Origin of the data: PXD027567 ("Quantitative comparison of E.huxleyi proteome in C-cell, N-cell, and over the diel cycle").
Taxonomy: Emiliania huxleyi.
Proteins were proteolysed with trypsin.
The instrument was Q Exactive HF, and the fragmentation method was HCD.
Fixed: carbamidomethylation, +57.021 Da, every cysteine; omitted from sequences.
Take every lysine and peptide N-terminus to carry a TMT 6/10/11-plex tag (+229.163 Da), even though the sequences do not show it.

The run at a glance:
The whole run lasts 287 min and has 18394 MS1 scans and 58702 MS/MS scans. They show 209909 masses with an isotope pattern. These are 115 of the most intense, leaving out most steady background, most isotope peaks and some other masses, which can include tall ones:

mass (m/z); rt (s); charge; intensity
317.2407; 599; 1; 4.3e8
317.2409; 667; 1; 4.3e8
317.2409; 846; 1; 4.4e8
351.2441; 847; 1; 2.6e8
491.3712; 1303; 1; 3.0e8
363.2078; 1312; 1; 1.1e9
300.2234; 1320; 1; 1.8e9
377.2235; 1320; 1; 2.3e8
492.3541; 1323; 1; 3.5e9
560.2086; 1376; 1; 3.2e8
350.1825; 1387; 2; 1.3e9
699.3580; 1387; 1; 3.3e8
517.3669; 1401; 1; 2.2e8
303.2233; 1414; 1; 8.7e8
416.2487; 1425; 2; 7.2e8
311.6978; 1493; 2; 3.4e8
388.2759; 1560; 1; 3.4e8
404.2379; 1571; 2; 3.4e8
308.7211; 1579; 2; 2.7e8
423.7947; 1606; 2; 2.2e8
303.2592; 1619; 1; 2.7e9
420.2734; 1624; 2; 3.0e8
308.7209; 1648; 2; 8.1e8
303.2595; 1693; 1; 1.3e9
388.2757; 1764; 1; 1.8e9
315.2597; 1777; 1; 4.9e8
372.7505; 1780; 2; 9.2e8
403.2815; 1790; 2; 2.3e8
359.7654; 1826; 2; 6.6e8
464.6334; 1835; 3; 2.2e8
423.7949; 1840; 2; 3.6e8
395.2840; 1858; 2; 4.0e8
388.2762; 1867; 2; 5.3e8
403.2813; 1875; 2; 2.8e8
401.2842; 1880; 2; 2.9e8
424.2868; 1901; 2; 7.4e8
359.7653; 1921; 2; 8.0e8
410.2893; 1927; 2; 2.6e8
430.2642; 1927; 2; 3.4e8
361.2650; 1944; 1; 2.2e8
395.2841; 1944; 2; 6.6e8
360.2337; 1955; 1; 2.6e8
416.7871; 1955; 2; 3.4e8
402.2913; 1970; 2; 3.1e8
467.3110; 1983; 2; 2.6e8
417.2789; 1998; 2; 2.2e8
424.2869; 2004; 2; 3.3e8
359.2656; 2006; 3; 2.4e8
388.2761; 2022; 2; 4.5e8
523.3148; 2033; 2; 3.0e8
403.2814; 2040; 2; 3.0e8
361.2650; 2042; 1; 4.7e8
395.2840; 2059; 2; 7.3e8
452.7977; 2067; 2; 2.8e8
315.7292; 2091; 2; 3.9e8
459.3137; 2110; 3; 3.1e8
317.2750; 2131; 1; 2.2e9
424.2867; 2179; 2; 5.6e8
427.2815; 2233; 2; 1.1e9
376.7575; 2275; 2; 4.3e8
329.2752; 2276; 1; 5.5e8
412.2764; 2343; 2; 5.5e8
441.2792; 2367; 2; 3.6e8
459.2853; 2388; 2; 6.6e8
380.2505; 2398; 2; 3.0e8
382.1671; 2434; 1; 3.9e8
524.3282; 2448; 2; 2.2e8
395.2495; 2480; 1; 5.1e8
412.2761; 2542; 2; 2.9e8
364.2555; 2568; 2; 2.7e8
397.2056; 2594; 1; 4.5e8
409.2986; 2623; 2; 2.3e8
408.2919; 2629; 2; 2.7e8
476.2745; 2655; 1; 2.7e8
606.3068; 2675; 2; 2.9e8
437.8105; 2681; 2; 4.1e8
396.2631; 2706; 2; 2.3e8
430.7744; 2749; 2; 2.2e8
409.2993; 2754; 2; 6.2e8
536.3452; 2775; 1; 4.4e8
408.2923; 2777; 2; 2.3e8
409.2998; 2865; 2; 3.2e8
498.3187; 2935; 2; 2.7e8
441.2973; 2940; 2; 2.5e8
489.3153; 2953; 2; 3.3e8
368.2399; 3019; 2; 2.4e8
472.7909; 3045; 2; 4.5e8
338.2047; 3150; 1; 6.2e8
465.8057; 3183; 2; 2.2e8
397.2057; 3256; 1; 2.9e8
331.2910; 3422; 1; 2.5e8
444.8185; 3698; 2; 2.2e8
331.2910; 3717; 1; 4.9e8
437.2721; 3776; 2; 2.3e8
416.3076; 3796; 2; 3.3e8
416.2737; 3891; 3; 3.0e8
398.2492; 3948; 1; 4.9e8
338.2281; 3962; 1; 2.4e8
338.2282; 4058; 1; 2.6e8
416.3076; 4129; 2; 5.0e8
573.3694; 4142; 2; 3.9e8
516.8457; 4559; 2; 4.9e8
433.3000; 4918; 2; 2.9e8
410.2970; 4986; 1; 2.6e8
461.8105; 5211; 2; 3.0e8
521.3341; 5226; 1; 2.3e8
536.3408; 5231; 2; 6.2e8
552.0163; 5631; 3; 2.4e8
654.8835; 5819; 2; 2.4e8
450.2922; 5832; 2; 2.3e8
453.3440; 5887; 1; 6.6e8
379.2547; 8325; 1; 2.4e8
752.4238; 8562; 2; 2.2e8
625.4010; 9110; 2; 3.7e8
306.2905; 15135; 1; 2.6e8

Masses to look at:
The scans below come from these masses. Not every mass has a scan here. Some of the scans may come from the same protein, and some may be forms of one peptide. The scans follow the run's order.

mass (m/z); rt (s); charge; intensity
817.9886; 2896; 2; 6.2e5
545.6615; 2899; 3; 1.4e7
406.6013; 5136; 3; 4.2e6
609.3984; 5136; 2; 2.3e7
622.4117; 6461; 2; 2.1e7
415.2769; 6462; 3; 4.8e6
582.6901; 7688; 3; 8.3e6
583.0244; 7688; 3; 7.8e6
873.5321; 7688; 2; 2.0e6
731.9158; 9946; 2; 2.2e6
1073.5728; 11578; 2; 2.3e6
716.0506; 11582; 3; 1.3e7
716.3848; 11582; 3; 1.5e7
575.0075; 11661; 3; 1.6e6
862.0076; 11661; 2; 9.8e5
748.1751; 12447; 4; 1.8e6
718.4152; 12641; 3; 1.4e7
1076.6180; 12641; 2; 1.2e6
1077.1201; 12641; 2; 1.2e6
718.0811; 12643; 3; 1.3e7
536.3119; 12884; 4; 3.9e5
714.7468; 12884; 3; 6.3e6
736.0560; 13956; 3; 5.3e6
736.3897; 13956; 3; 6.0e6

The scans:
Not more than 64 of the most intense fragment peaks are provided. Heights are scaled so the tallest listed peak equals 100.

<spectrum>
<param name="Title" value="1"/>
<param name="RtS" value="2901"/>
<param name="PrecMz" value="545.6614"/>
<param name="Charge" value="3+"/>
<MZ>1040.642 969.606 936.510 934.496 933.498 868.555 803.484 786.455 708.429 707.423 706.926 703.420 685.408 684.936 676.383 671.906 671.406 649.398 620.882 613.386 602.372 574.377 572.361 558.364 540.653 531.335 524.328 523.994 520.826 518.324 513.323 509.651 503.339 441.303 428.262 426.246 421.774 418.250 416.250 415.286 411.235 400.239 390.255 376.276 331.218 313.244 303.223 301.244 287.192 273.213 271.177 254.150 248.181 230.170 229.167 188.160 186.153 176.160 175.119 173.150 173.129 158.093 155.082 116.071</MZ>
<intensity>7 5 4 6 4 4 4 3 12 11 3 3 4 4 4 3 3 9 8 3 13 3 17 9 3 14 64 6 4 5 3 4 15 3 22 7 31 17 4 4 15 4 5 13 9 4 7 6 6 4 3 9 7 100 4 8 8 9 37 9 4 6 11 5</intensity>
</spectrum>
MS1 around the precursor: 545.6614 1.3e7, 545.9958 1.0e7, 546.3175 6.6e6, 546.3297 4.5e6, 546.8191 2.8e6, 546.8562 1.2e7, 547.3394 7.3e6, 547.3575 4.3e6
Proposed peptides:
  TSIATM[+15.9949]KPGVR, very strong, 98%
Peaks accounted for: 158.09 [y1-17], 175.12 [y1], 230.17 [whole tag], 254.15 [PGV internal], 303.22 [a1], 331.22 [b1], 390.26 [a2], 400.24 [b2-18], 411.24 [y4-17], 418.25 [b2], 428.26 [y4], 503.34 [a3], 513.32 [b3-18], 524.33 [prec-64^3], 531.34 [b3], 574.38 [a4], 602.37 [b4], 685.41 [b5-18], 703.42 [b5], 786.46 [b6-64], 868.56 [y6-64], 969.61 [y7-64], 1040.64 [y8-64]

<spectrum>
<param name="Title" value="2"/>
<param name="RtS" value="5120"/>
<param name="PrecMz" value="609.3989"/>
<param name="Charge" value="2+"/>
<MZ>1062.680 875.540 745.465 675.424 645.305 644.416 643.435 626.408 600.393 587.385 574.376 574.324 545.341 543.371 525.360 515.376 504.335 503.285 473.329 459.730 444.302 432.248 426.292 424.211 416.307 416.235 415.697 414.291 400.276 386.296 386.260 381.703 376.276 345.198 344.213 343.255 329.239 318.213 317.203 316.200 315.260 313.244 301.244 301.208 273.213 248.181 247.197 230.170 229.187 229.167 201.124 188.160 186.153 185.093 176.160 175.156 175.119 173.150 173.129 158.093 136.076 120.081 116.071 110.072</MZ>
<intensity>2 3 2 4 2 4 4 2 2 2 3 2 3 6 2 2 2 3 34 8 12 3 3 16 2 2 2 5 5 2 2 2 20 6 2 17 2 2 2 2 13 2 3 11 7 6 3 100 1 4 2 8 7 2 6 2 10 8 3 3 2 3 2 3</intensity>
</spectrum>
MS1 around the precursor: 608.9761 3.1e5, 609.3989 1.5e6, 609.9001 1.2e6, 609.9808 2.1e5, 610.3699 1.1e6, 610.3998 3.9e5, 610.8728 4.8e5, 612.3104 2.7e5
Proposed peptides:
  LTVTTPK, very strong, 99%
Peaks accounted for: 230.17 [whole tag], 315.26 [a1], 343.26 [b1], 376.28 [y1], 416.31 [a2], 426.29 [b2-18], 444.30 [b2], 473.33 [y2], 515.38 [a3], 525.36 [b3-18], 543.37 [b3], 574.38 [y3], 600.39 [prec-18^2], 626.41 [b4-18], 644.42 [b4], 675.42 [y4], 745.47 [b5], 875.54 [y6]

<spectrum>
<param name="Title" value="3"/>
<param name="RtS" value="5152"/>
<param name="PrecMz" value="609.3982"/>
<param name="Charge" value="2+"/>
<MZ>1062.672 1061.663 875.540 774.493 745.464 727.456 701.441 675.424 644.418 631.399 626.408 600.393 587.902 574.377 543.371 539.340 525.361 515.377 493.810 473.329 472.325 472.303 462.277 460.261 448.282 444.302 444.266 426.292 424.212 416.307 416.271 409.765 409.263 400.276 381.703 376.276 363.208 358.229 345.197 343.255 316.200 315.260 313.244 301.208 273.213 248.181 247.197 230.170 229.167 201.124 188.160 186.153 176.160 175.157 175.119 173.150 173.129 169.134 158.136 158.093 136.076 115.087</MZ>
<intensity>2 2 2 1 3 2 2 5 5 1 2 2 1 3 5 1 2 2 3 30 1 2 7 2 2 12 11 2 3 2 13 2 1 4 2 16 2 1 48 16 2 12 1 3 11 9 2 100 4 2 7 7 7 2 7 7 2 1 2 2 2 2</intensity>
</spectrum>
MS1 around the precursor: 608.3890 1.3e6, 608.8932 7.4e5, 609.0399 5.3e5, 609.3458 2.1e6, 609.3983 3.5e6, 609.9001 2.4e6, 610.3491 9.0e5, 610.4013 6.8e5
The same precursor as scan 2. Shared peaks include that scan's b3, b4, b5, y1, y2, y3, y4 and y6.
Proposed peptides:
  LTVTTPK, very strong, 99%
Peaks accounted for: 230.17 [whole tag], 315.26 [a1], 343.26 [b1], 376.28 [y1], 416.31 [a2], 426.29 [b2-18], 444.30 [b2], 473.33 [y2], 515.38 [a3], 525.36 [b3-18], 543.37 [b3], 574.38 [y3], 600.39 [prec-18^2], 626.41 [b4-18], 644.42 [b4], 675.42 [y4], 727.46 [b5-18], 745.46 [b5], 774.49 [y5], 875.54 [y6]

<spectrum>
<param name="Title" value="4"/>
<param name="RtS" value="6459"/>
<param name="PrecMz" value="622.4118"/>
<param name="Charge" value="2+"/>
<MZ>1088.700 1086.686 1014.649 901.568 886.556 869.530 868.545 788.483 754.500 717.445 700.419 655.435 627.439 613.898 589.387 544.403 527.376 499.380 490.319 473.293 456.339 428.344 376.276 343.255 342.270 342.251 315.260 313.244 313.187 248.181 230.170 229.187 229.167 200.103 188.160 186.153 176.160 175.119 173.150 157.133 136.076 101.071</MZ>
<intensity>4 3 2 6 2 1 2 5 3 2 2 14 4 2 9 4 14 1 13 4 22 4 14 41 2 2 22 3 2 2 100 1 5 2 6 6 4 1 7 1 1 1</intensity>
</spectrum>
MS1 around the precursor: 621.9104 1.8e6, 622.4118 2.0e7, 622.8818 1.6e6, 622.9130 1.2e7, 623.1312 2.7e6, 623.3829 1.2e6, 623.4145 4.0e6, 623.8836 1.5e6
Proposed peptides:
  LLAQVNK, very strong, 98%
Peaks accounted for: 101.07 [imm. Q], 200.10 [AQ internal], 230.17 [whole tag], 313.19 [LAQ internal], 315.26 [a1], 343.26 [b1], 376.28 [y1], 428.34 [a2], 456.34 [b2], 473.29 [y2-17], 490.32 [y2], 499.38 [a3], 527.38 [b3], 589.39 [y3], 613.90 [prec-17^2], 627.44 [a4], 655.44 [b4], 700.42 [y4-17], 717.45 [y4], 754.50 [b5], 788.48 [y5], 868.55 [b6], 901.57 [y6]

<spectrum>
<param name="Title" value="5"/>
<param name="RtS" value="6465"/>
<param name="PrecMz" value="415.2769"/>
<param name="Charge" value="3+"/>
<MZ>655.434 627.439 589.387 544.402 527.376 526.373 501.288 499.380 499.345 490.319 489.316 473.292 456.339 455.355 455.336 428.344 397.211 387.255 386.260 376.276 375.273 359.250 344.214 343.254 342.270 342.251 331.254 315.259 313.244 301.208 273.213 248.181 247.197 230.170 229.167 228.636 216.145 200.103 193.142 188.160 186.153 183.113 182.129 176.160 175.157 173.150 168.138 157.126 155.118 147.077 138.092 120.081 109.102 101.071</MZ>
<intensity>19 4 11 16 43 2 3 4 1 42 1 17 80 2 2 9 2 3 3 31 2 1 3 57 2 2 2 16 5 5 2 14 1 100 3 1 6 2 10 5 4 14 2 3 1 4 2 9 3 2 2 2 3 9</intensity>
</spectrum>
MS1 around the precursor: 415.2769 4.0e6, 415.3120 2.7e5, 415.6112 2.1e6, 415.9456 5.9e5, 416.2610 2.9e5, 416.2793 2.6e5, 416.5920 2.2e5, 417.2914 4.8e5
The same neutral mass as scan 4, in a different charge state and at about the same time. Shared peaks include scan 4's b1, b2, b3, b4, y1, y2 and y3.
Proposed peptides:
  LLAQVNK, very strong, 98%
Peaks accounted for: 101.07 [imm. Q], 200.10 [AQ internal], 230.17 [whole tag], 315.26 [a1], 343.25 [b1], 359.25 [y1-17], 376.28 [y1], 428.34 [a2], 456.34 [b2], 473.29 [y2-17], 490.32 [y2], 499.38 [a3], 527.38 [b3], 589.39 [y3], 627.44 [a4], 655.43 [b4]

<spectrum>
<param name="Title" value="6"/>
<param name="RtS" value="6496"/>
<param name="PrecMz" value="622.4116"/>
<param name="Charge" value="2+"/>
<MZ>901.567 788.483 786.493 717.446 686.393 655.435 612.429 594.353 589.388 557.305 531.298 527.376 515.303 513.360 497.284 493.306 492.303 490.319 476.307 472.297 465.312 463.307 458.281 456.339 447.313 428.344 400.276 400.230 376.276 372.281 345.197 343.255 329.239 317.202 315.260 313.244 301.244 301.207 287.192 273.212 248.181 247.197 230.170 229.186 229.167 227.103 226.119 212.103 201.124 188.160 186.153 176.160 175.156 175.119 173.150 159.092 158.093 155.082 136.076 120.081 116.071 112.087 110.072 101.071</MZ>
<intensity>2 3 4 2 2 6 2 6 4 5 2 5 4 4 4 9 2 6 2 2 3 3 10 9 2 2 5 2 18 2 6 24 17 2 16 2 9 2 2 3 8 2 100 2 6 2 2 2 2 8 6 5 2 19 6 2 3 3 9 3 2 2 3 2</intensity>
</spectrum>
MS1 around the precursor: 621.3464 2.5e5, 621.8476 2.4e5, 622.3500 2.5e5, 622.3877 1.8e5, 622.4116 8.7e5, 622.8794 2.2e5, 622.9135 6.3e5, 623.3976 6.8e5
Same neutral mass as scan 5, in a different charge state. Recurring here: scan 5's b1, b2, b3, b4, y1, y2 and y3.
Proposed peptides:
  LLAQVNK, very strong, 98%
Peaks accounted for: 101.07 [imm. Q], 230.17 [whole tag], 315.26 [a1], 343.26 [b1], 376.28 [y1], 428.34 [a2], 456.34 [b2], 490.32 [y2], 527.38 [b3], 589.39 [y3], 655.44 [b4], 717.45 [y4], 788.48 [y5], 901.57 [y6]

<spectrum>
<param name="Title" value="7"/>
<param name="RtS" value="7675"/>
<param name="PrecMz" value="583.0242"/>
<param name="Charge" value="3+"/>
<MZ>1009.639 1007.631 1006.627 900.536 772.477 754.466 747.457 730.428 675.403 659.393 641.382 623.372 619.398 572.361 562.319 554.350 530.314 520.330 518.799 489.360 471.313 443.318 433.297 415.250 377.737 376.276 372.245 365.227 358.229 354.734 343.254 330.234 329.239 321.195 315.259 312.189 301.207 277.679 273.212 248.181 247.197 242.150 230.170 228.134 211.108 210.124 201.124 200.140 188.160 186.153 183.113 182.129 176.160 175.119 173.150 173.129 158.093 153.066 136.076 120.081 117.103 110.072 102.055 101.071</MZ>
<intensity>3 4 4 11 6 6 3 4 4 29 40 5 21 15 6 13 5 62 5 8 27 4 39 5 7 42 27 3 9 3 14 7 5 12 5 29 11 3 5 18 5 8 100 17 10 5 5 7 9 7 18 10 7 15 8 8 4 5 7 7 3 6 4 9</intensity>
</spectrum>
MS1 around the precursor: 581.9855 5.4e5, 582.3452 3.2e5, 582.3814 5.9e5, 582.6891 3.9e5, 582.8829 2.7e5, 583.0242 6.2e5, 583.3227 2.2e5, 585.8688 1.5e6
Proposed peptides:
  AAVTSLQVQVSGK isolated at M+1, very strong, 99%
Peaks accounted for: 101.07 [imm. Q], 173.13 [VT-28 internal], 183.11 [VT-18 internal], 200.14 [QV-28 internal], 201.12 [VT internal], 228.13 [QV internal], 230.17 [whole tag], 242.15 [LQ internal], 273.21 [a1], 301.21 [b1], 365.23 [y5-18^2], 372.25 [b2], 376.28 [y1], 415.25 [y6-17^2], 433.30 [y2], 443.32 [a3], 471.31 [b3], 520.33 [y3], 554.35 [b4-18], 572.36 [b4], 619.40 [y4], 641.38 [b5-18], 659.39 [b5], 730.43 [y5-17], 747.46 [y5], 754.47 [b6-18], 772.48 [b6], 900.54 [b7]

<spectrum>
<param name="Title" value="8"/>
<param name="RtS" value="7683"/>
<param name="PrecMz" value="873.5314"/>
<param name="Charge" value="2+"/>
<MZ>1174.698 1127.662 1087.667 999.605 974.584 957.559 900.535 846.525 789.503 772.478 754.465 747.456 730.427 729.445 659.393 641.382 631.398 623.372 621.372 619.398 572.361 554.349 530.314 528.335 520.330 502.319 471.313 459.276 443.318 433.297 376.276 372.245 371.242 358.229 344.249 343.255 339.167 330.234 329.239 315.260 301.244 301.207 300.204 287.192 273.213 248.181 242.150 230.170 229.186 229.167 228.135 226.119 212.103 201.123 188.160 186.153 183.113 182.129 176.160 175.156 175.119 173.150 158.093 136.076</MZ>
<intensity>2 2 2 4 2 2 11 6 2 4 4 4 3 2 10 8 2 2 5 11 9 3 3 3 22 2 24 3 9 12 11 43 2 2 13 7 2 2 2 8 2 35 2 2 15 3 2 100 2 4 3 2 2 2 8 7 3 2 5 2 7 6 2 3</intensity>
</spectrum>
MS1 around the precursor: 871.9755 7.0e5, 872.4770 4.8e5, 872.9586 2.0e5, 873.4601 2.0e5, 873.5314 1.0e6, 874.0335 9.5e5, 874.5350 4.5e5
Proposed peptides:
  AAVTSLQVQVSGK, very strong, 99%
Peaks accounted for: 183.11 [VT-18 internal], 201.12 [VT internal], 228.14 [QV internal], 230.17 [whole tag], 242.15 [LQ internal], 273.21 [a1], 301.21 [b1], 344.25 [a2], 372.25 [b2], 376.28 [y1], 433.30 [y2], 443.32 [a3], 471.31 [b3], 502.32 [y3-18], 520.33 [y3], 554.35 [b4-18], 572.36 [b4], 619.40 [y4], 631.40 [a5], 641.38 [b5-18], 659.39 [b5], 729.45 [y5-18], 730.43 [y5-17], 747.46 [y5], 754.47 [b6-18], 772.48 [b6], 846.53 [y6], 900.54 [b7], 957.56 [y7-17], 974.58 [y7], 999.61 [b8], 1087.67 [y8], 1127.66 [b9], 1174.70 [y9]

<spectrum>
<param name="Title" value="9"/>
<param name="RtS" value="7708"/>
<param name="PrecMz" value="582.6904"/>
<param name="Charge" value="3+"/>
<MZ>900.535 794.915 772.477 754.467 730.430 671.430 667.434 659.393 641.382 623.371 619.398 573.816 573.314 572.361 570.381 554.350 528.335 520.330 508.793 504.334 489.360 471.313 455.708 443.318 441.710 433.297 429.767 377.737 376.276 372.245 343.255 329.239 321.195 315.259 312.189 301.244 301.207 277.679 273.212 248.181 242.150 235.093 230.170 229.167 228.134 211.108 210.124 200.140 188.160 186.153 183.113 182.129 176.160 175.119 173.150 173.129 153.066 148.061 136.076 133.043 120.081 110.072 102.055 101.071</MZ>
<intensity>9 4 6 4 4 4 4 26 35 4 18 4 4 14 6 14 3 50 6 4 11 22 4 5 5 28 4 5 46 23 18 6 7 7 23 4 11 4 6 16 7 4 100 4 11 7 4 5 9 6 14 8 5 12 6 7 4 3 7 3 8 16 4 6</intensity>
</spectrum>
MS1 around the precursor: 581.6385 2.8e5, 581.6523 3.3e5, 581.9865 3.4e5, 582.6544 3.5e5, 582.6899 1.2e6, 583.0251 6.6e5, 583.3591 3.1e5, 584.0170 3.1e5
Same neutral mass as scan 8, at another charge and at about the same time. Shared peaks include scan 8's b4, b5, b6, b7, y1, y2, y3 and y4.
Proposed peptides:
  AAVTSLQVQVSGK, very strong, 99%
Peaks accounted for: 101.07 [imm. Q], 200.14 [QV-28 internal], 228.13 [QV internal], 230.17 [whole tag], 242.15 [LQ internal], 273.21 [a1], 301.21 [b1], 372.25 [b2], 376.28 [y1], 433.30 [y2], 443.32 [a3], 471.31 [b3], 520.33 [y3], 554.35 [b4-18], 572.36 [b4], 619.40 [y4], 641.38 [b5-18], 659.39 [b5], 730.43 [y5-17], 754.47 [b6-18], 772.48 [b6], 900.54 [b7]

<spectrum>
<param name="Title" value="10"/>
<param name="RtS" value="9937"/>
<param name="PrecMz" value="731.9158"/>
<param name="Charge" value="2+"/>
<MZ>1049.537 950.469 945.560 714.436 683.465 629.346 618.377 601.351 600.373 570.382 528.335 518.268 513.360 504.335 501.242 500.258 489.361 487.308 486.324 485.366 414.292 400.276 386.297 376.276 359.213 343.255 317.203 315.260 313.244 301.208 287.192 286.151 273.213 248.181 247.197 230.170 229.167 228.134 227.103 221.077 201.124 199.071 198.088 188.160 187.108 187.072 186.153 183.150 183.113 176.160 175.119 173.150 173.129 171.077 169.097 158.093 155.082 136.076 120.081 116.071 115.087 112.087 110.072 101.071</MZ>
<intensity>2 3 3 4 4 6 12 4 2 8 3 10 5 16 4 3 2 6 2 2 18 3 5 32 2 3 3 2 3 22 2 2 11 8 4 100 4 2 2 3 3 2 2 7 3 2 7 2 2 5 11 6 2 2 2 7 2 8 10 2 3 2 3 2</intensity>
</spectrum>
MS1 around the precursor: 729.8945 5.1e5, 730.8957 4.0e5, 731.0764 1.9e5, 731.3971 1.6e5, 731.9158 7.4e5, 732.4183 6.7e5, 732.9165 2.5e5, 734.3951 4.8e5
Proposed peptides:
  ALVGLFDQSGAR, very strong, 99%
Peaks accounted for: 101.07 [imm. Q], 112.09 [imm. R-17], 120.08 [imm. F], 158.09 [y1-17], 175.12 [y1], 230.17 [whole tag], 273.21 [a1], 286.15 [y3-17], 301.21 [b1], 386.30 [a2], 414.29 [b2], 485.37 [a3], 500.26 [y5-18], 501.24 [y5-17], 513.36 [b3], 518.27 [y5], 570.38 [b4], 683.47 [b5], 945.56 [b7], 950.47 [y9], 1049.54 [y10]

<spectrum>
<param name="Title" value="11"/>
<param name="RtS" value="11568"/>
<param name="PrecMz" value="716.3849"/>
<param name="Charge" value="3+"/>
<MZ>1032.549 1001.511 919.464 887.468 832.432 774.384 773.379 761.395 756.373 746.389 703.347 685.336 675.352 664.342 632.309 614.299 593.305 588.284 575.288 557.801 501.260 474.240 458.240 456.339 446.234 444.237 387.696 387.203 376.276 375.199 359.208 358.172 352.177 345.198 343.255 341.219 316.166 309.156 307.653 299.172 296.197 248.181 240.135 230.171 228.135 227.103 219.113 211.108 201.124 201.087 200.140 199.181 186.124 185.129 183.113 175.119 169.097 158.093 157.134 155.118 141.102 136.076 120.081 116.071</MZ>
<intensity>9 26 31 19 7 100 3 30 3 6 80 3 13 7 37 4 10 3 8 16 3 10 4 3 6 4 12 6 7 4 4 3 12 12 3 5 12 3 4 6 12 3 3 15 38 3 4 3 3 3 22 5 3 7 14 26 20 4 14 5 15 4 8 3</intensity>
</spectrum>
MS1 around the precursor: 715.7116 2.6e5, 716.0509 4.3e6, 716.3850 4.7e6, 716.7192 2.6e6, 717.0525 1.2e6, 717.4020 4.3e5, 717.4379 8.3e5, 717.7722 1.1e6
Proposed peptides:
  DETGAAINLISAPAFAAER isolated at M+1, very strong, 99%
Peaks accounted for: 120.08 [imm. F], 141.10 [AP-28 internal], 157.13 [AI-28 internal], 158.09 [y1-17], 169.10 [AP internal], 175.12 [y1], 183.11 [IS-18 internal], 185.13 [AI internal], 200.14 [IN-28 internal], 201.09 [AE internal], 201.12 [IS internal], 219.11 [AF internal], 228.14 [IN internal], 230.17 [whole tag], 240.14 [APA internal], 299.17 [AIN internal], 316.17 [PAF internal], 341.22 [INL internal], 345.20 [b1], 358.17 [y3-17], 375.20 [y3], 387.20 [APAF internal], 446.23 [y4], 458.24 [PAFAA internal], 474.24 [b2], 575.29 [b3], 593.31 [y5], 614.30 [b4-18], 632.31 [b4], 664.34 [y6], 675.35 [a5], 685.34 [b5-18], 703.35 [b5], 746.39 [a6], 756.37 [b6-18], 761.40 [y7], 774.38 [b6], 832.43 [y8], 887.47 [b7], 919.46 [y9], 1001.51 [b8], 1032.55 [y10]

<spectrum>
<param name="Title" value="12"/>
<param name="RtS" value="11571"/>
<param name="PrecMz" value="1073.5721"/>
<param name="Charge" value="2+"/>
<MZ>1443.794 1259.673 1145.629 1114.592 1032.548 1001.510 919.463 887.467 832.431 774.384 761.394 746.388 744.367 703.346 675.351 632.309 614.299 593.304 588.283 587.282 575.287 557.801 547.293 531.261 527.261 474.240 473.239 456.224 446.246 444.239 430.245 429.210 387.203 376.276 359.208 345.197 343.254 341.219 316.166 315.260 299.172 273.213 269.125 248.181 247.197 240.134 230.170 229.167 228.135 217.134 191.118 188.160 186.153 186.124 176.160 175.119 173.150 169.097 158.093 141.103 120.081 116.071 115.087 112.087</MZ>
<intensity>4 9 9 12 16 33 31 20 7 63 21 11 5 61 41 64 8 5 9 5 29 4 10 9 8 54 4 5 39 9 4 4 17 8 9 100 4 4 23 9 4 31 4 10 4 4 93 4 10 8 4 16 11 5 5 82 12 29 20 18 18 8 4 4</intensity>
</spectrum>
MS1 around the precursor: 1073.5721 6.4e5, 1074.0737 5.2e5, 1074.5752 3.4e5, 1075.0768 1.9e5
Proposed peptides:
  DETGAAINLISAPAFAAER, very strong, 99%
Peaks accounted for: 112.09 [imm. R-17], 120.08 [imm. F], 141.10 [AP-28 internal], 158.09 [y1-17], 169.10 [AP internal], 175.12 [y1], 228.14 [IN internal], 230.17 [whole tag], 240.13 [APA internal], 299.17 [AIN internal], 316.17 [PAF internal], 341.22 [INL internal], 345.20 [b1], 387.20 [APAF internal], 429.21 [y4-17], 446.25 [a2], 474.24 [b2], 547.29 [a3], 575.29 [b3], 587.28 [PAFAAE internal], 593.30 [y5], 614.30 [b4-18], 632.31 [b4], 675.35 [a5], 703.35 [b5], 744.37 [y7-17], 746.39 [a6], 761.39 [y7], 774.38 [b6], 832.43 [y8], 887.47 [b7], 919.46 [y9], 1001.51 [b8], 1032.55 [y10], 1114.59 [b9], 1145.63 [y11], 1259.67 [y12], 1443.79 [y14]

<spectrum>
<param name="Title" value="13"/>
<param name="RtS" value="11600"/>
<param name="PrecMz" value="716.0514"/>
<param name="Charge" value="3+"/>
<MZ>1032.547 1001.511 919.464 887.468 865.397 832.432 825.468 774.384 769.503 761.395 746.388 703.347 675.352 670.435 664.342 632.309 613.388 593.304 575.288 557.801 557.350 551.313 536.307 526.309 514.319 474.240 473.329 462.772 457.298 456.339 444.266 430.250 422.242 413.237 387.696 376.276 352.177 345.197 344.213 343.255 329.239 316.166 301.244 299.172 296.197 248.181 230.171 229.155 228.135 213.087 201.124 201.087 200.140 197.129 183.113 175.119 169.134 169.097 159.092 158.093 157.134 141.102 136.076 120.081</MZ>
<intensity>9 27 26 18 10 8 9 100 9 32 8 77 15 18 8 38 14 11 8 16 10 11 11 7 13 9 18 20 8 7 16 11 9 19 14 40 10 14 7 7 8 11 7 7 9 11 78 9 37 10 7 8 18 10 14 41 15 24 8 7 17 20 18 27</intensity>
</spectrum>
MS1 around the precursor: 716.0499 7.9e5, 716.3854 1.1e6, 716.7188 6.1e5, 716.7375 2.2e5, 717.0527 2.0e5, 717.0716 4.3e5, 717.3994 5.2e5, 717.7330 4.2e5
Same neutral mass as scan 12, in a different charge state and at about the same time. Shared peaks include that scan's b7, b8, y1, y5, y7, y8, y9 and y10.
Proposed peptides:
  DETGAAINLISAPAFAAER, very strong, 99%
Peaks accounted for: 120.08 [imm. F], 141.10 [AP-28 internal], 158.09 [y1-17], 169.10 [AP internal], 175.12 [y1], 183.11 [IS-18 internal], 200.14 [IN-28 internal], 201.09 [AE internal], 201.12 [IS internal], 228.14 [IN internal], 230.17 [whole tag], 299.17 [AIN internal], 316.17 [PAF internal], 345.20 [b1], 474.24 [b2], 575.29 [b3], 593.30 [y5], 632.31 [b4], 664.34 [y6], 675.35 [a5], 703.35 [b5], 746.39 [a6], 761.40 [y7], 774.38 [b6], 832.43 [y8], 887.47 [b7], 919.46 [y9], 1001.51 [b8], 1032.55 [y10]

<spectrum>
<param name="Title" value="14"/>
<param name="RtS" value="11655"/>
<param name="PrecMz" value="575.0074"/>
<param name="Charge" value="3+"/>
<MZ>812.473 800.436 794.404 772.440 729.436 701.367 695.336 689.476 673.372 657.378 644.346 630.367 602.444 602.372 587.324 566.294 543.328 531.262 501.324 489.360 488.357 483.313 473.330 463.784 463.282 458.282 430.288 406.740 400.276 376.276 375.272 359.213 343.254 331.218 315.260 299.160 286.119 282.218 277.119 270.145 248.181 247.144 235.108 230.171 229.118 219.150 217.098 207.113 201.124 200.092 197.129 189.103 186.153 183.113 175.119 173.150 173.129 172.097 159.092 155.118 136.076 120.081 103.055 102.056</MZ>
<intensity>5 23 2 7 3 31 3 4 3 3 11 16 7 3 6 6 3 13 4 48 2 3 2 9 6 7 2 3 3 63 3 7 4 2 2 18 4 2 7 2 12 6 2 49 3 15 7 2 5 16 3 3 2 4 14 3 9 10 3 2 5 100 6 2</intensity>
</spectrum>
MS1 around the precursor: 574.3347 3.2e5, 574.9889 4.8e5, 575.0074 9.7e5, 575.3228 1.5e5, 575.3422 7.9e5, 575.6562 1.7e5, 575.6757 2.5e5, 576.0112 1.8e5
Proposed peptides:
  EVEGGVFSSLLK, very strong, 99%
Peaks accounted for: 102.06 [imm. E], 120.08 [imm. F], 173.13 [SL-28 internal], 183.11 [SL-18 internal], 201.12 [SL internal], 207.11 [FS-28 internal], 217.10 [FS-18 internal], 219.15 [VF-28 internal], 229.12 [VE internal], 230.17 [whole tag], 235.11 [FS internal], 247.14 [VF internal], 331.22 [a1], 359.21 [b1], 376.28 [y1], 430.29 [a2], 458.28 [b2], 489.36 [y2], 587.32 [b3], 602.44 [y3], 644.35 [b4], 673.37 [a5], 689.48 [y4], 701.37 [b5], 772.44 [a6], 800.44 [b6]

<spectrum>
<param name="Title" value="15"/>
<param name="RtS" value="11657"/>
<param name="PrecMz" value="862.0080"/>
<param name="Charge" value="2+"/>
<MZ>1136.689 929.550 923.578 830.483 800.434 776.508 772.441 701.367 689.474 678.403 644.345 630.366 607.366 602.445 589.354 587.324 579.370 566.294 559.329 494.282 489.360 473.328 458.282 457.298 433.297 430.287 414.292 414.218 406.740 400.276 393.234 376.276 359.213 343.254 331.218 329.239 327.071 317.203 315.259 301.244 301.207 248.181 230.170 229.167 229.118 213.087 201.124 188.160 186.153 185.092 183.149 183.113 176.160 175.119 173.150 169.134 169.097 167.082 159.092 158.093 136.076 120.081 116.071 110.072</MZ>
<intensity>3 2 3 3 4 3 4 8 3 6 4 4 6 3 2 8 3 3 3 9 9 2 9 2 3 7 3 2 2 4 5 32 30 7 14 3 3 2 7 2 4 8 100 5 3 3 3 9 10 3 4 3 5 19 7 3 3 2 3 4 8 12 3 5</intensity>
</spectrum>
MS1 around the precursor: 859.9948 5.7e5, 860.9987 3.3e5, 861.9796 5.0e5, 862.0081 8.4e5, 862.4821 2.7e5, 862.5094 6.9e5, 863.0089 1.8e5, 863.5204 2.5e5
The same neutral mass as scan 14, at another charge and at about the same time. Shared peaks include scan 14's b3, b4, b5, b6, y1, y2, y3 and y4.
Proposed peptides:
  EVEGGVFSSLLK, very strong, 99%
Peaks accounted for: 120.08 [imm. F], 230.17 [whole tag], 331.22 [a1], 359.21 [b1], 376.28 [y1], 430.29 [a2], 458.28 [b2], 489.36 [y2], 559.33 [a3], 587.32 [b3], 602.45 [y3], 644.35 [b4], 689.47 [y4], 701.37 [b5], 772.44 [a6], 776.51 [y5], 800.43 [b6], 923.58 [y6], 1136.69 [y9]

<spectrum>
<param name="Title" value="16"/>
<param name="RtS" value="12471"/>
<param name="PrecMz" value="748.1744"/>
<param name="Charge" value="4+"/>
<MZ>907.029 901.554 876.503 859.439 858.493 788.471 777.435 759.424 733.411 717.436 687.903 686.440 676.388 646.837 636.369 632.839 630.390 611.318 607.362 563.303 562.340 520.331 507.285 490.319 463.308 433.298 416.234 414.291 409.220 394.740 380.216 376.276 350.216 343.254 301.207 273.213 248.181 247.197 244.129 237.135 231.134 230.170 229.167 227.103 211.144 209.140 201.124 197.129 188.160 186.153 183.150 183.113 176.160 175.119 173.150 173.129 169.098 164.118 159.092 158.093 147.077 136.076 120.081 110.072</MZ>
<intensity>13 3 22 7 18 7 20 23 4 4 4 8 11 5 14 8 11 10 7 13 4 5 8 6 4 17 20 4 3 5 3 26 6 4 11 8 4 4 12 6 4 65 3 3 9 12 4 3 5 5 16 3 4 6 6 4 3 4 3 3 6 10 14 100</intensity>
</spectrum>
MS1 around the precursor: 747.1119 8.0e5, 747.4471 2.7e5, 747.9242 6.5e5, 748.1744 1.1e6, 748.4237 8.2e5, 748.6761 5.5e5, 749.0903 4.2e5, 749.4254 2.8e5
Proposed peptides:
  ADFLTVHVPLLDDTKDM[+15.9949]INK isolated at M+1, strong, 90%
Peaks accounted for: 110.07 [imm. H], 120.08 [imm. F], 173.13 [TV-28 internal], 183.11 [TV-18 internal], 183.15 [PL-28 internal], 197.13 [VP internal], 201.12 [TV internal], 209.14 [VH-28 internal], 211.14 [PL internal], 230.17 [whole tag], 237.14 [VH internal], 273.21 [a1], 301.21 [b1], 376.28 [y1], 416.23 [b2], 490.32 [y2], 507.29 [b7^2], 563.30 [b3], 676.39 [b4], 686.44 [y4-64], 733.41 [y4-17], 759.42 [b5-18], 777.44 [b5], 858.49 [y18^3], 876.50 [b6]

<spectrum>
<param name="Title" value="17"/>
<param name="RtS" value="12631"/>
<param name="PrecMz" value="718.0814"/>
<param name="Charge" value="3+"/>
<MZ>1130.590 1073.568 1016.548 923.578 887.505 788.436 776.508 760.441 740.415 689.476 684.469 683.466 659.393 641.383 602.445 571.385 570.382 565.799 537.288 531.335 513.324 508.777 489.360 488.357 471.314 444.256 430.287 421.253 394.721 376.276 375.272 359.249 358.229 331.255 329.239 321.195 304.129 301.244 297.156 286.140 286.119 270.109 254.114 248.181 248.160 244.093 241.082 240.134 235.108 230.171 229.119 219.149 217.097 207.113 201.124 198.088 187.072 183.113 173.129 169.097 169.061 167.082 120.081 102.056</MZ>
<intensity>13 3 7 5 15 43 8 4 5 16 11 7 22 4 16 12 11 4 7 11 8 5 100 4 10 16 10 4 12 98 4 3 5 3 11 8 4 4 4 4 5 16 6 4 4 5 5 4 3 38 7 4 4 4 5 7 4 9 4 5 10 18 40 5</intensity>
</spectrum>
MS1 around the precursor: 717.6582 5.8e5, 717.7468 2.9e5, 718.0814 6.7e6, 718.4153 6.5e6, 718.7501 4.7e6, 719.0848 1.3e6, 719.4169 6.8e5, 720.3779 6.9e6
Relative to scan 15, the neutral mass is about 429.22 Da heavier. The peaks in common include scan 15's y1, y2, y3, y4, y5 and y6. Shifted by that mass: that scan's b1 to 788.44 (b5 here), b2 to 887.51 (b6 here), b3 to 1016.55 (b7 here), b4 to 1073.57 (b8 here), b5 to 1130.59 (b9 here).
Proposed peptides:
  VTTQEVEGGVFSSLLK, very strong, 99%
Peaks accounted for: 102.06 [imm. E], 120.08 [imm. F], 169.06 [EG-18 internal], 173.13 [SL-28 internal], 183.11 [SL-18 internal], 187.07 [EG internal], 201.12 [SL internal], 207.11 [FS-28 internal], 217.10 [FS-18 internal], 229.12 [EV internal], 230.17 [whole tag], 235.11 [FS internal], 244.09 [EGG internal], 286.14 [VEG internal], 301.24 [a1], 329.24 [b1], 359.25 [y1-17], 376.28 [y1], 430.29 [b2], 489.36 [y2], 513.32 [b3-18], 531.34 [b3], 602.45 [y3], 641.38 [b4-18], 659.39 [b4], 689.48 [y4], 760.44 [a5], 776.51 [y5], 788.44 [b5], 887.51 [b6], 923.58 [y6], 1016.55 [b7], 1073.57 [b8], 1130.59 [b9]

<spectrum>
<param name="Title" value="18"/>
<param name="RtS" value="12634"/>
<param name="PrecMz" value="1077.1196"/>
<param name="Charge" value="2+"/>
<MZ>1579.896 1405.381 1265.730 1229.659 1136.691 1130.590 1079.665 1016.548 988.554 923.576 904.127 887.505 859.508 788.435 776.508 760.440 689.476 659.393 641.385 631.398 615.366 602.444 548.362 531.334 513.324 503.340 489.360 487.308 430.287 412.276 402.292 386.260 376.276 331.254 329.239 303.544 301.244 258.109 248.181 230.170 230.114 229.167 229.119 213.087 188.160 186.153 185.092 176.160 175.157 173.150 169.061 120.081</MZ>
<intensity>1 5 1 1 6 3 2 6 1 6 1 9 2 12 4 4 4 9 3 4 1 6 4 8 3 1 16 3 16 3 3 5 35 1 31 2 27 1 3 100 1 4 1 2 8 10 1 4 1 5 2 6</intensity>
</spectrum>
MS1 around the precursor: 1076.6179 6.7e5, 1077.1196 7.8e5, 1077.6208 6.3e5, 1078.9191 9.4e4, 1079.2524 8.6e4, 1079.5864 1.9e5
Proposed peptides:
  VTTQEVEGGVFSSLLK isolated at M+1, very strong, 99%
Peaks accounted for: 120.08 [imm. F], 229.12 [EV internal], 230.11 [TQ internal], 230.17 [whole tag], 258.11 [QE internal], 301.24 [a1], 329.24 [b1], 376.28 [y1], 402.29 [a2], 412.28 [b2-18], 430.29 [b2], 489.36 [y2], 503.34 [a3], 513.32 [b3-18], 531.33 [b3], 602.44 [y3], 631.40 [a4], 641.39 [b4-18], 659.39 [b4], 689.48 [y4], 760.44 [a5], 776.51 [y5], 788.44 [b5], 859.51 [a6], 887.51 [b6], 923.58 [y6], 988.55 [a7], 1016.55 [b7], 1079.67 [y8], 1130.59 [b9], 1136.69 [y9], 1229.66 [b10], 1265.73 [y10]

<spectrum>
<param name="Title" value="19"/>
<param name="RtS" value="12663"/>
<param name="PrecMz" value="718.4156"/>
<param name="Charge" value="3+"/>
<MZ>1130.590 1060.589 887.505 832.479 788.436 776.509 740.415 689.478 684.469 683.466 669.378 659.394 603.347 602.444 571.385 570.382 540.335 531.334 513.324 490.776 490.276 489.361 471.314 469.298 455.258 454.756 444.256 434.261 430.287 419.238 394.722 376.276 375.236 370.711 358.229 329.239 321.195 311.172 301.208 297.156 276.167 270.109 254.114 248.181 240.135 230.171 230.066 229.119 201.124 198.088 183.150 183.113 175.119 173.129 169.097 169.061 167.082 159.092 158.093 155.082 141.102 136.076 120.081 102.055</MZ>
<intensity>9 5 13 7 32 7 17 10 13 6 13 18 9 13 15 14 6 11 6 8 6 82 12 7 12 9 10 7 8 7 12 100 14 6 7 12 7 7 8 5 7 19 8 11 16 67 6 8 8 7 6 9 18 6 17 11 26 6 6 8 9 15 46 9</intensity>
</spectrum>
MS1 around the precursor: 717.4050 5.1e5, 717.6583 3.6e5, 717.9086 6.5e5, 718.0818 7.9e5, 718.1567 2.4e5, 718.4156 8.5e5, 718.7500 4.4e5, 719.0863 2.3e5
Proposed peptides:
  VTTQEVEGGVFSSLLK isolated at M+1, very strong, 99%
Peaks accounted for: 102.06 [imm. E], 120.08 [imm. F], 173.13 [SL-28 internal], 183.11 [SL-18 internal], 201.12 [SL internal], 229.12 [EV internal], 230.17 [whole tag], 329.24 [b1], 376.28 [y1], 430.29 [b2], 489.36 [y2], 513.32 [b3-18], 531.33 [b3], 540.34 [y8^2], 602.44 [y3], 659.39 [b4], 689.48 [y4], 776.51 [y5], 788.44 [b5], 887.51 [b6], 1130.59 [b9]

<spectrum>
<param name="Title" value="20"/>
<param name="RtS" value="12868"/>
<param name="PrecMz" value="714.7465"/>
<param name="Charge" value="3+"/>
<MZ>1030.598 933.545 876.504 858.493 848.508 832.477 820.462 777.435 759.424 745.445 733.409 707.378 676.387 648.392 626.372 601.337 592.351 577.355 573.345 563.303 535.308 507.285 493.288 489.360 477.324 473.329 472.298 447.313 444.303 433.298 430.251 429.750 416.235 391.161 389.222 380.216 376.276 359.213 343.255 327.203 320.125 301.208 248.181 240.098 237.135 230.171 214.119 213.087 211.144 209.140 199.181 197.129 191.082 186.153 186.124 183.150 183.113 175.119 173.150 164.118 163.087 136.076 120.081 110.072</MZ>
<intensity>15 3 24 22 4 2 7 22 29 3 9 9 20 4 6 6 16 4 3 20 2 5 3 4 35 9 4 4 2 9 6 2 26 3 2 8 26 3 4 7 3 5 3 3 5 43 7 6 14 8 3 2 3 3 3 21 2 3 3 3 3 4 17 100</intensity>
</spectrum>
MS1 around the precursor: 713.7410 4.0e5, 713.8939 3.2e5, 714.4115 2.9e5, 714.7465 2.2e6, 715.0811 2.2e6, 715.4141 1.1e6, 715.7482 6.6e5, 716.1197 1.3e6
Proposed peptides:
  ADFLTVHVPLLDDTK, very strong, 99%
Peaks accounted for: 110.07 [imm. H], 120.08 [imm. F], 183.15 [PL-28 internal], 197.13 [VP internal], 209.14 [VH-28 internal], 211.14 [PL internal], 230.17 [whole tag], 237.14 [VH internal], 301.21 [b1], 376.28 [y1], 416.24 [b2], 477.32 [y2], 507.29 [b7^2], 535.31 [a3], 563.30 [b3], 592.35 [y3], 648.39 [a4], 676.39 [b4], 707.38 [y4], 759.42 [b5-18], 777.44 [b5], 820.46 [y5], 848.51 [a6], 858.49 [b6-18], 876.50 [b6], 933.55 [y6], 1030.60 [y7]

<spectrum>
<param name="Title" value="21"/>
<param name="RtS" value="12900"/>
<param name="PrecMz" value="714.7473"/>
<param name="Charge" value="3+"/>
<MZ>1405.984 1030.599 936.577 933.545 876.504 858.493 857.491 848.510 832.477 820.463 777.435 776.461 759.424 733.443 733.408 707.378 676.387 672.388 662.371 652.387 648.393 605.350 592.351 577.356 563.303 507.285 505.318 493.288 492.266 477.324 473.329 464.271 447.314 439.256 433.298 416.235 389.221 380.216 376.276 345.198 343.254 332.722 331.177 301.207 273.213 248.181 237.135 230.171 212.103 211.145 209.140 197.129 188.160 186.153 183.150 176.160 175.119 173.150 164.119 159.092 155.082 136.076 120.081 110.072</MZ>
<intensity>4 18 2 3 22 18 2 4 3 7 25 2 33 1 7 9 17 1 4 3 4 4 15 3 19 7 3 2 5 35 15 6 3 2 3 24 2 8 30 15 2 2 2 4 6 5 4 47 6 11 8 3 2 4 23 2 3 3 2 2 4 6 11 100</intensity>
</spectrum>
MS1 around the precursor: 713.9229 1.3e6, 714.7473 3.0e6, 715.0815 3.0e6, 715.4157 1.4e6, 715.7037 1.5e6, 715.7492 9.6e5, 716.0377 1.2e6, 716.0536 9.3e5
The same precursor as scan 20. Shared peaks include that scan's b7^2, y1, y2, y3, y4, y5, y6 and y7.
Proposed peptides:
  ADFLTVHVPLLDDTK, very strong, 99%
Peaks accounted for: 110.07 [imm. H], 120.08 [imm. F], 183.15 [PL-28 internal], 197.13 [VP internal], 209.14 [VH-28 internal], 211.15 [PL internal], 230.17 [whole tag], 237.14 [VH internal], 273.21 [a1], 301.21 [b1], 376.28 [y1], 416.24 [b2], 439.26 [PLLD internal], 477.32 [y2], 507.29 [b7^2], 563.30 [b3], 592.35 [y3], 605.35 [b9^2], 648.39 [a4], 676.39 [b4], 707.38 [y4], 759.42 [b5-18], 777.44 [b5], 820.46 [y5], 848.51 [a6], 858.49 [b6-18], 876.50 [b6], 933.55 [y6], 1030.60 [y7]

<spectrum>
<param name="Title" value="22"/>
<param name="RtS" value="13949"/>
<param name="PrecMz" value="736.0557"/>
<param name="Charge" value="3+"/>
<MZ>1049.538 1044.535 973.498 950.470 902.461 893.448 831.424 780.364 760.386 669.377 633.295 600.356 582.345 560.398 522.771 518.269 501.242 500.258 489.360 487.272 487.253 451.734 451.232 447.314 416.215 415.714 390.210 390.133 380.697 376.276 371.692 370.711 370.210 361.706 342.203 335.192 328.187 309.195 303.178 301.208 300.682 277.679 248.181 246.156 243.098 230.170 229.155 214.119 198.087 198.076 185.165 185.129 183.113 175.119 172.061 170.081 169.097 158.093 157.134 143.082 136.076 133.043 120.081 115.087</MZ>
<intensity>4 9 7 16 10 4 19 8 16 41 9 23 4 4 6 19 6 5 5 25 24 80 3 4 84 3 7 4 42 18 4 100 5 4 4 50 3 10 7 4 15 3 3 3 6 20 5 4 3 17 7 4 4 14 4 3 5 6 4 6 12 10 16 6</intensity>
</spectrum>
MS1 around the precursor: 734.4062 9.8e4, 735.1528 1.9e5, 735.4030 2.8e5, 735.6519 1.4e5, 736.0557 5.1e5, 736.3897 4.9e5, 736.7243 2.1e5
Compared with scan 10, the neutral mass is about 743.33 Da heavier. Shared peaks include that scan's b1, y1, y5, y9 and y10.
Proposed peptides:
  AGELCAAAALVGLFDQSGAR, very strong, 99%
Peaks accounted for: 120.08 [imm. F], 133.04 [imm. C(cam)], 158.09 [y1-17], 175.12 [y1], 214.12 [AAA internal], 230.17 [whole tag], 246.16 [y2], 301.21 [b1], 303.18 [y3], 390.21 [y4], 487.27 [b3], 500.26 [y5-18], 501.24 [y5-17], 518.27 [y5], 582.35 [b4-18], 600.36 [b4], 633.30 [y6], 760.39 [b5], 780.36 [y7], 831.42 [b6], 893.45 [y8], 902.46 [b7], 950.47 [y9], 973.50 [b8], 1044.54 [b9], 1049.54 [y10]

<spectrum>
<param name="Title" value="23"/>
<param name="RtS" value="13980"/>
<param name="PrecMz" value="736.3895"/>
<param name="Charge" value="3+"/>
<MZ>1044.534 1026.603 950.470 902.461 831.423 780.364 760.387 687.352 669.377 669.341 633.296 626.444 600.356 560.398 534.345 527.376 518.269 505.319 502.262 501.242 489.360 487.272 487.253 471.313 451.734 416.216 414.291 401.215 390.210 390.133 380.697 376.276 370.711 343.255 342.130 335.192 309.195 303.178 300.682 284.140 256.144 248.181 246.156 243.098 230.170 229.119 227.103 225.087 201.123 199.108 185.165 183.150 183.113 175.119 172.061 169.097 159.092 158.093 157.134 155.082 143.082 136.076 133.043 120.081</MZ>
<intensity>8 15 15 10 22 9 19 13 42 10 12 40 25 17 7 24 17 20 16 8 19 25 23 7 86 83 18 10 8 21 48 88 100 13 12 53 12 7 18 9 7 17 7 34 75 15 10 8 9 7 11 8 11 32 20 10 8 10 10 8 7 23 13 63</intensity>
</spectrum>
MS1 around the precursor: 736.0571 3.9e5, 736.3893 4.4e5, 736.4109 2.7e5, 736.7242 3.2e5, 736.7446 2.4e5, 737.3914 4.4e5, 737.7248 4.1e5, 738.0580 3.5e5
Proposed peptides:
  AGELCAAAALVGLFDQSGAR isolated at M+1, very strong, 99%
Peaks accounted for: 120.08 [imm. F], 133.04 [imm. C(cam)], 158.09 [y1-17], 175.12 [y1], 230.17 [whole tag], 246.16 [y2], 303.18 [y3], 390.21 [y4], 487.27 [b3], 501.24 [y5-17], 518.27 [y5], 600.36 [b4], 633.30 [y6], 760.39 [b5], 780.36 [y7], 831.42 [b6], 902.46 [b7], 950.47 [y9], 1044.53 [b9]

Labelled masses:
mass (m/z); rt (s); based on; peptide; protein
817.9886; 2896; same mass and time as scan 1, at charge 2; TSIATM[+15.9949]KPGVR; D-3-phosphoglycerate dehydrogenase (A0A7S3U018)
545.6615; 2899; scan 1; TSIATM[+15.9949]KPGVR; D-3-phosphoglycerate dehydrogenase (A0A7S3U018)
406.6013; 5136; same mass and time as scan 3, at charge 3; LTVTTPK; D-3-phosphoglycerate dehydrogenase (A0A7S3U018)
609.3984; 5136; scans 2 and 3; LTVTTPK; D-3-phosphoglycerate dehydrogenase (A0A7S3U018)
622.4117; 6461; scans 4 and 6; LLAQVNK; D-3-phosphoglycerate dehydrogenase (A0A7S3U018)
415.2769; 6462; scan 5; LLAQVNK; D-3-phosphoglycerate dehydrogenase (A0A7S3U018)
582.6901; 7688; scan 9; AAVTSLQVQVSGK; D-3-phosphoglycerate dehydrogenase (A0A7S3U018)
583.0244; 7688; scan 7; AAVTSLQVQVSGK isolated at M+1; D-3-phosphoglycerate dehydrogenase (A0A7S3U018)
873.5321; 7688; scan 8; AAVTSLQVQVSGK; D-3-phosphoglycerate dehydrogenase (A0A7S3U018)
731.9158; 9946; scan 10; ALVGLFDQSGAR; D-3-phosphoglycerate dehydrogenase (A0A7S3U018)
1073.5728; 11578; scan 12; DETGAAINLISAPAFAAER; D-3-phosphoglycerate dehydrogenase (A0A7S3U018)
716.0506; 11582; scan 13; DETGAAINLISAPAFAAER; D-3-phosphoglycerate dehydrogenase (A0A7S3U018)
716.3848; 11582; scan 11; DETGAAINLISAPAFAAER isolated at M+1; D-3-phosphoglycerate dehydrogenase (A0A7S3U018)
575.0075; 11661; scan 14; EVEGGVFSSLLK; D-3-phosphoglycerate dehydrogenase (A0A7S3U018)
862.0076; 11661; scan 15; EVEGGVFSSLLK; D-3-phosphoglycerate dehydrogenase (A0A7S3U018)
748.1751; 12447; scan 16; ADFLTVHVPLLDDTKDM[+15.9949]INK isolated at M+1; D-3-phosphoglycerate dehydrogenase (A0A7S3U018)
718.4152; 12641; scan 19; VTTQEVEGGVFSSLLK isolated at M+1; D-3-phosphoglycerate dehydrogenase (A0A7S3U018)
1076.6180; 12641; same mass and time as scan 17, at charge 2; VTTQEVEGGVFSSLLK; D-3-phosphoglycerate dehydrogenase (A0A7S3U018)
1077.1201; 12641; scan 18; VTTQEVEGGVFSSLLK isolated at M+1; D-3-phosphoglycerate dehydrogenase (A0A7S3U018)
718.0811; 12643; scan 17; VTTQEVEGGVFSSLLK; D-3-phosphoglycerate dehydrogenase (A0A7S3U018)
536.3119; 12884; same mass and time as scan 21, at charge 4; ADFLTVHVPLLDDTK; D-3-phosphoglycerate dehydrogenase (A0A7S3U018)
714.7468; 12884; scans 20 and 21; ADFLTVHVPLLDDTK; D-3-phosphoglycerate dehydrogenase (A0A7S3U018)
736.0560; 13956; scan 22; AGELCAAAALVGLFDQSGAR; D-3-phosphoglycerate dehydrogenase (A0A7S3U018)
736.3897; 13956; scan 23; AGELCAAAALVGLFDQSGAR isolated at M+1; D-3-phosphoglycerate dehydrogenase (A0A7S3U018)

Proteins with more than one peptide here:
- Scans 1, 2, 3, 4, 5, 6, 7, 8, 9, 10, 11, 12, 13, 14, 15, 16, 17, 18, 19, 20, 21, 22 and 23: 11 peptides of D-3-phosphoglycerate dehydrogenase (EHUX00137_LOCUS46396, A0A7S3U018). These scans cover residues 242-272, 386-405, 409-447 and 451-473 of its 578 residues.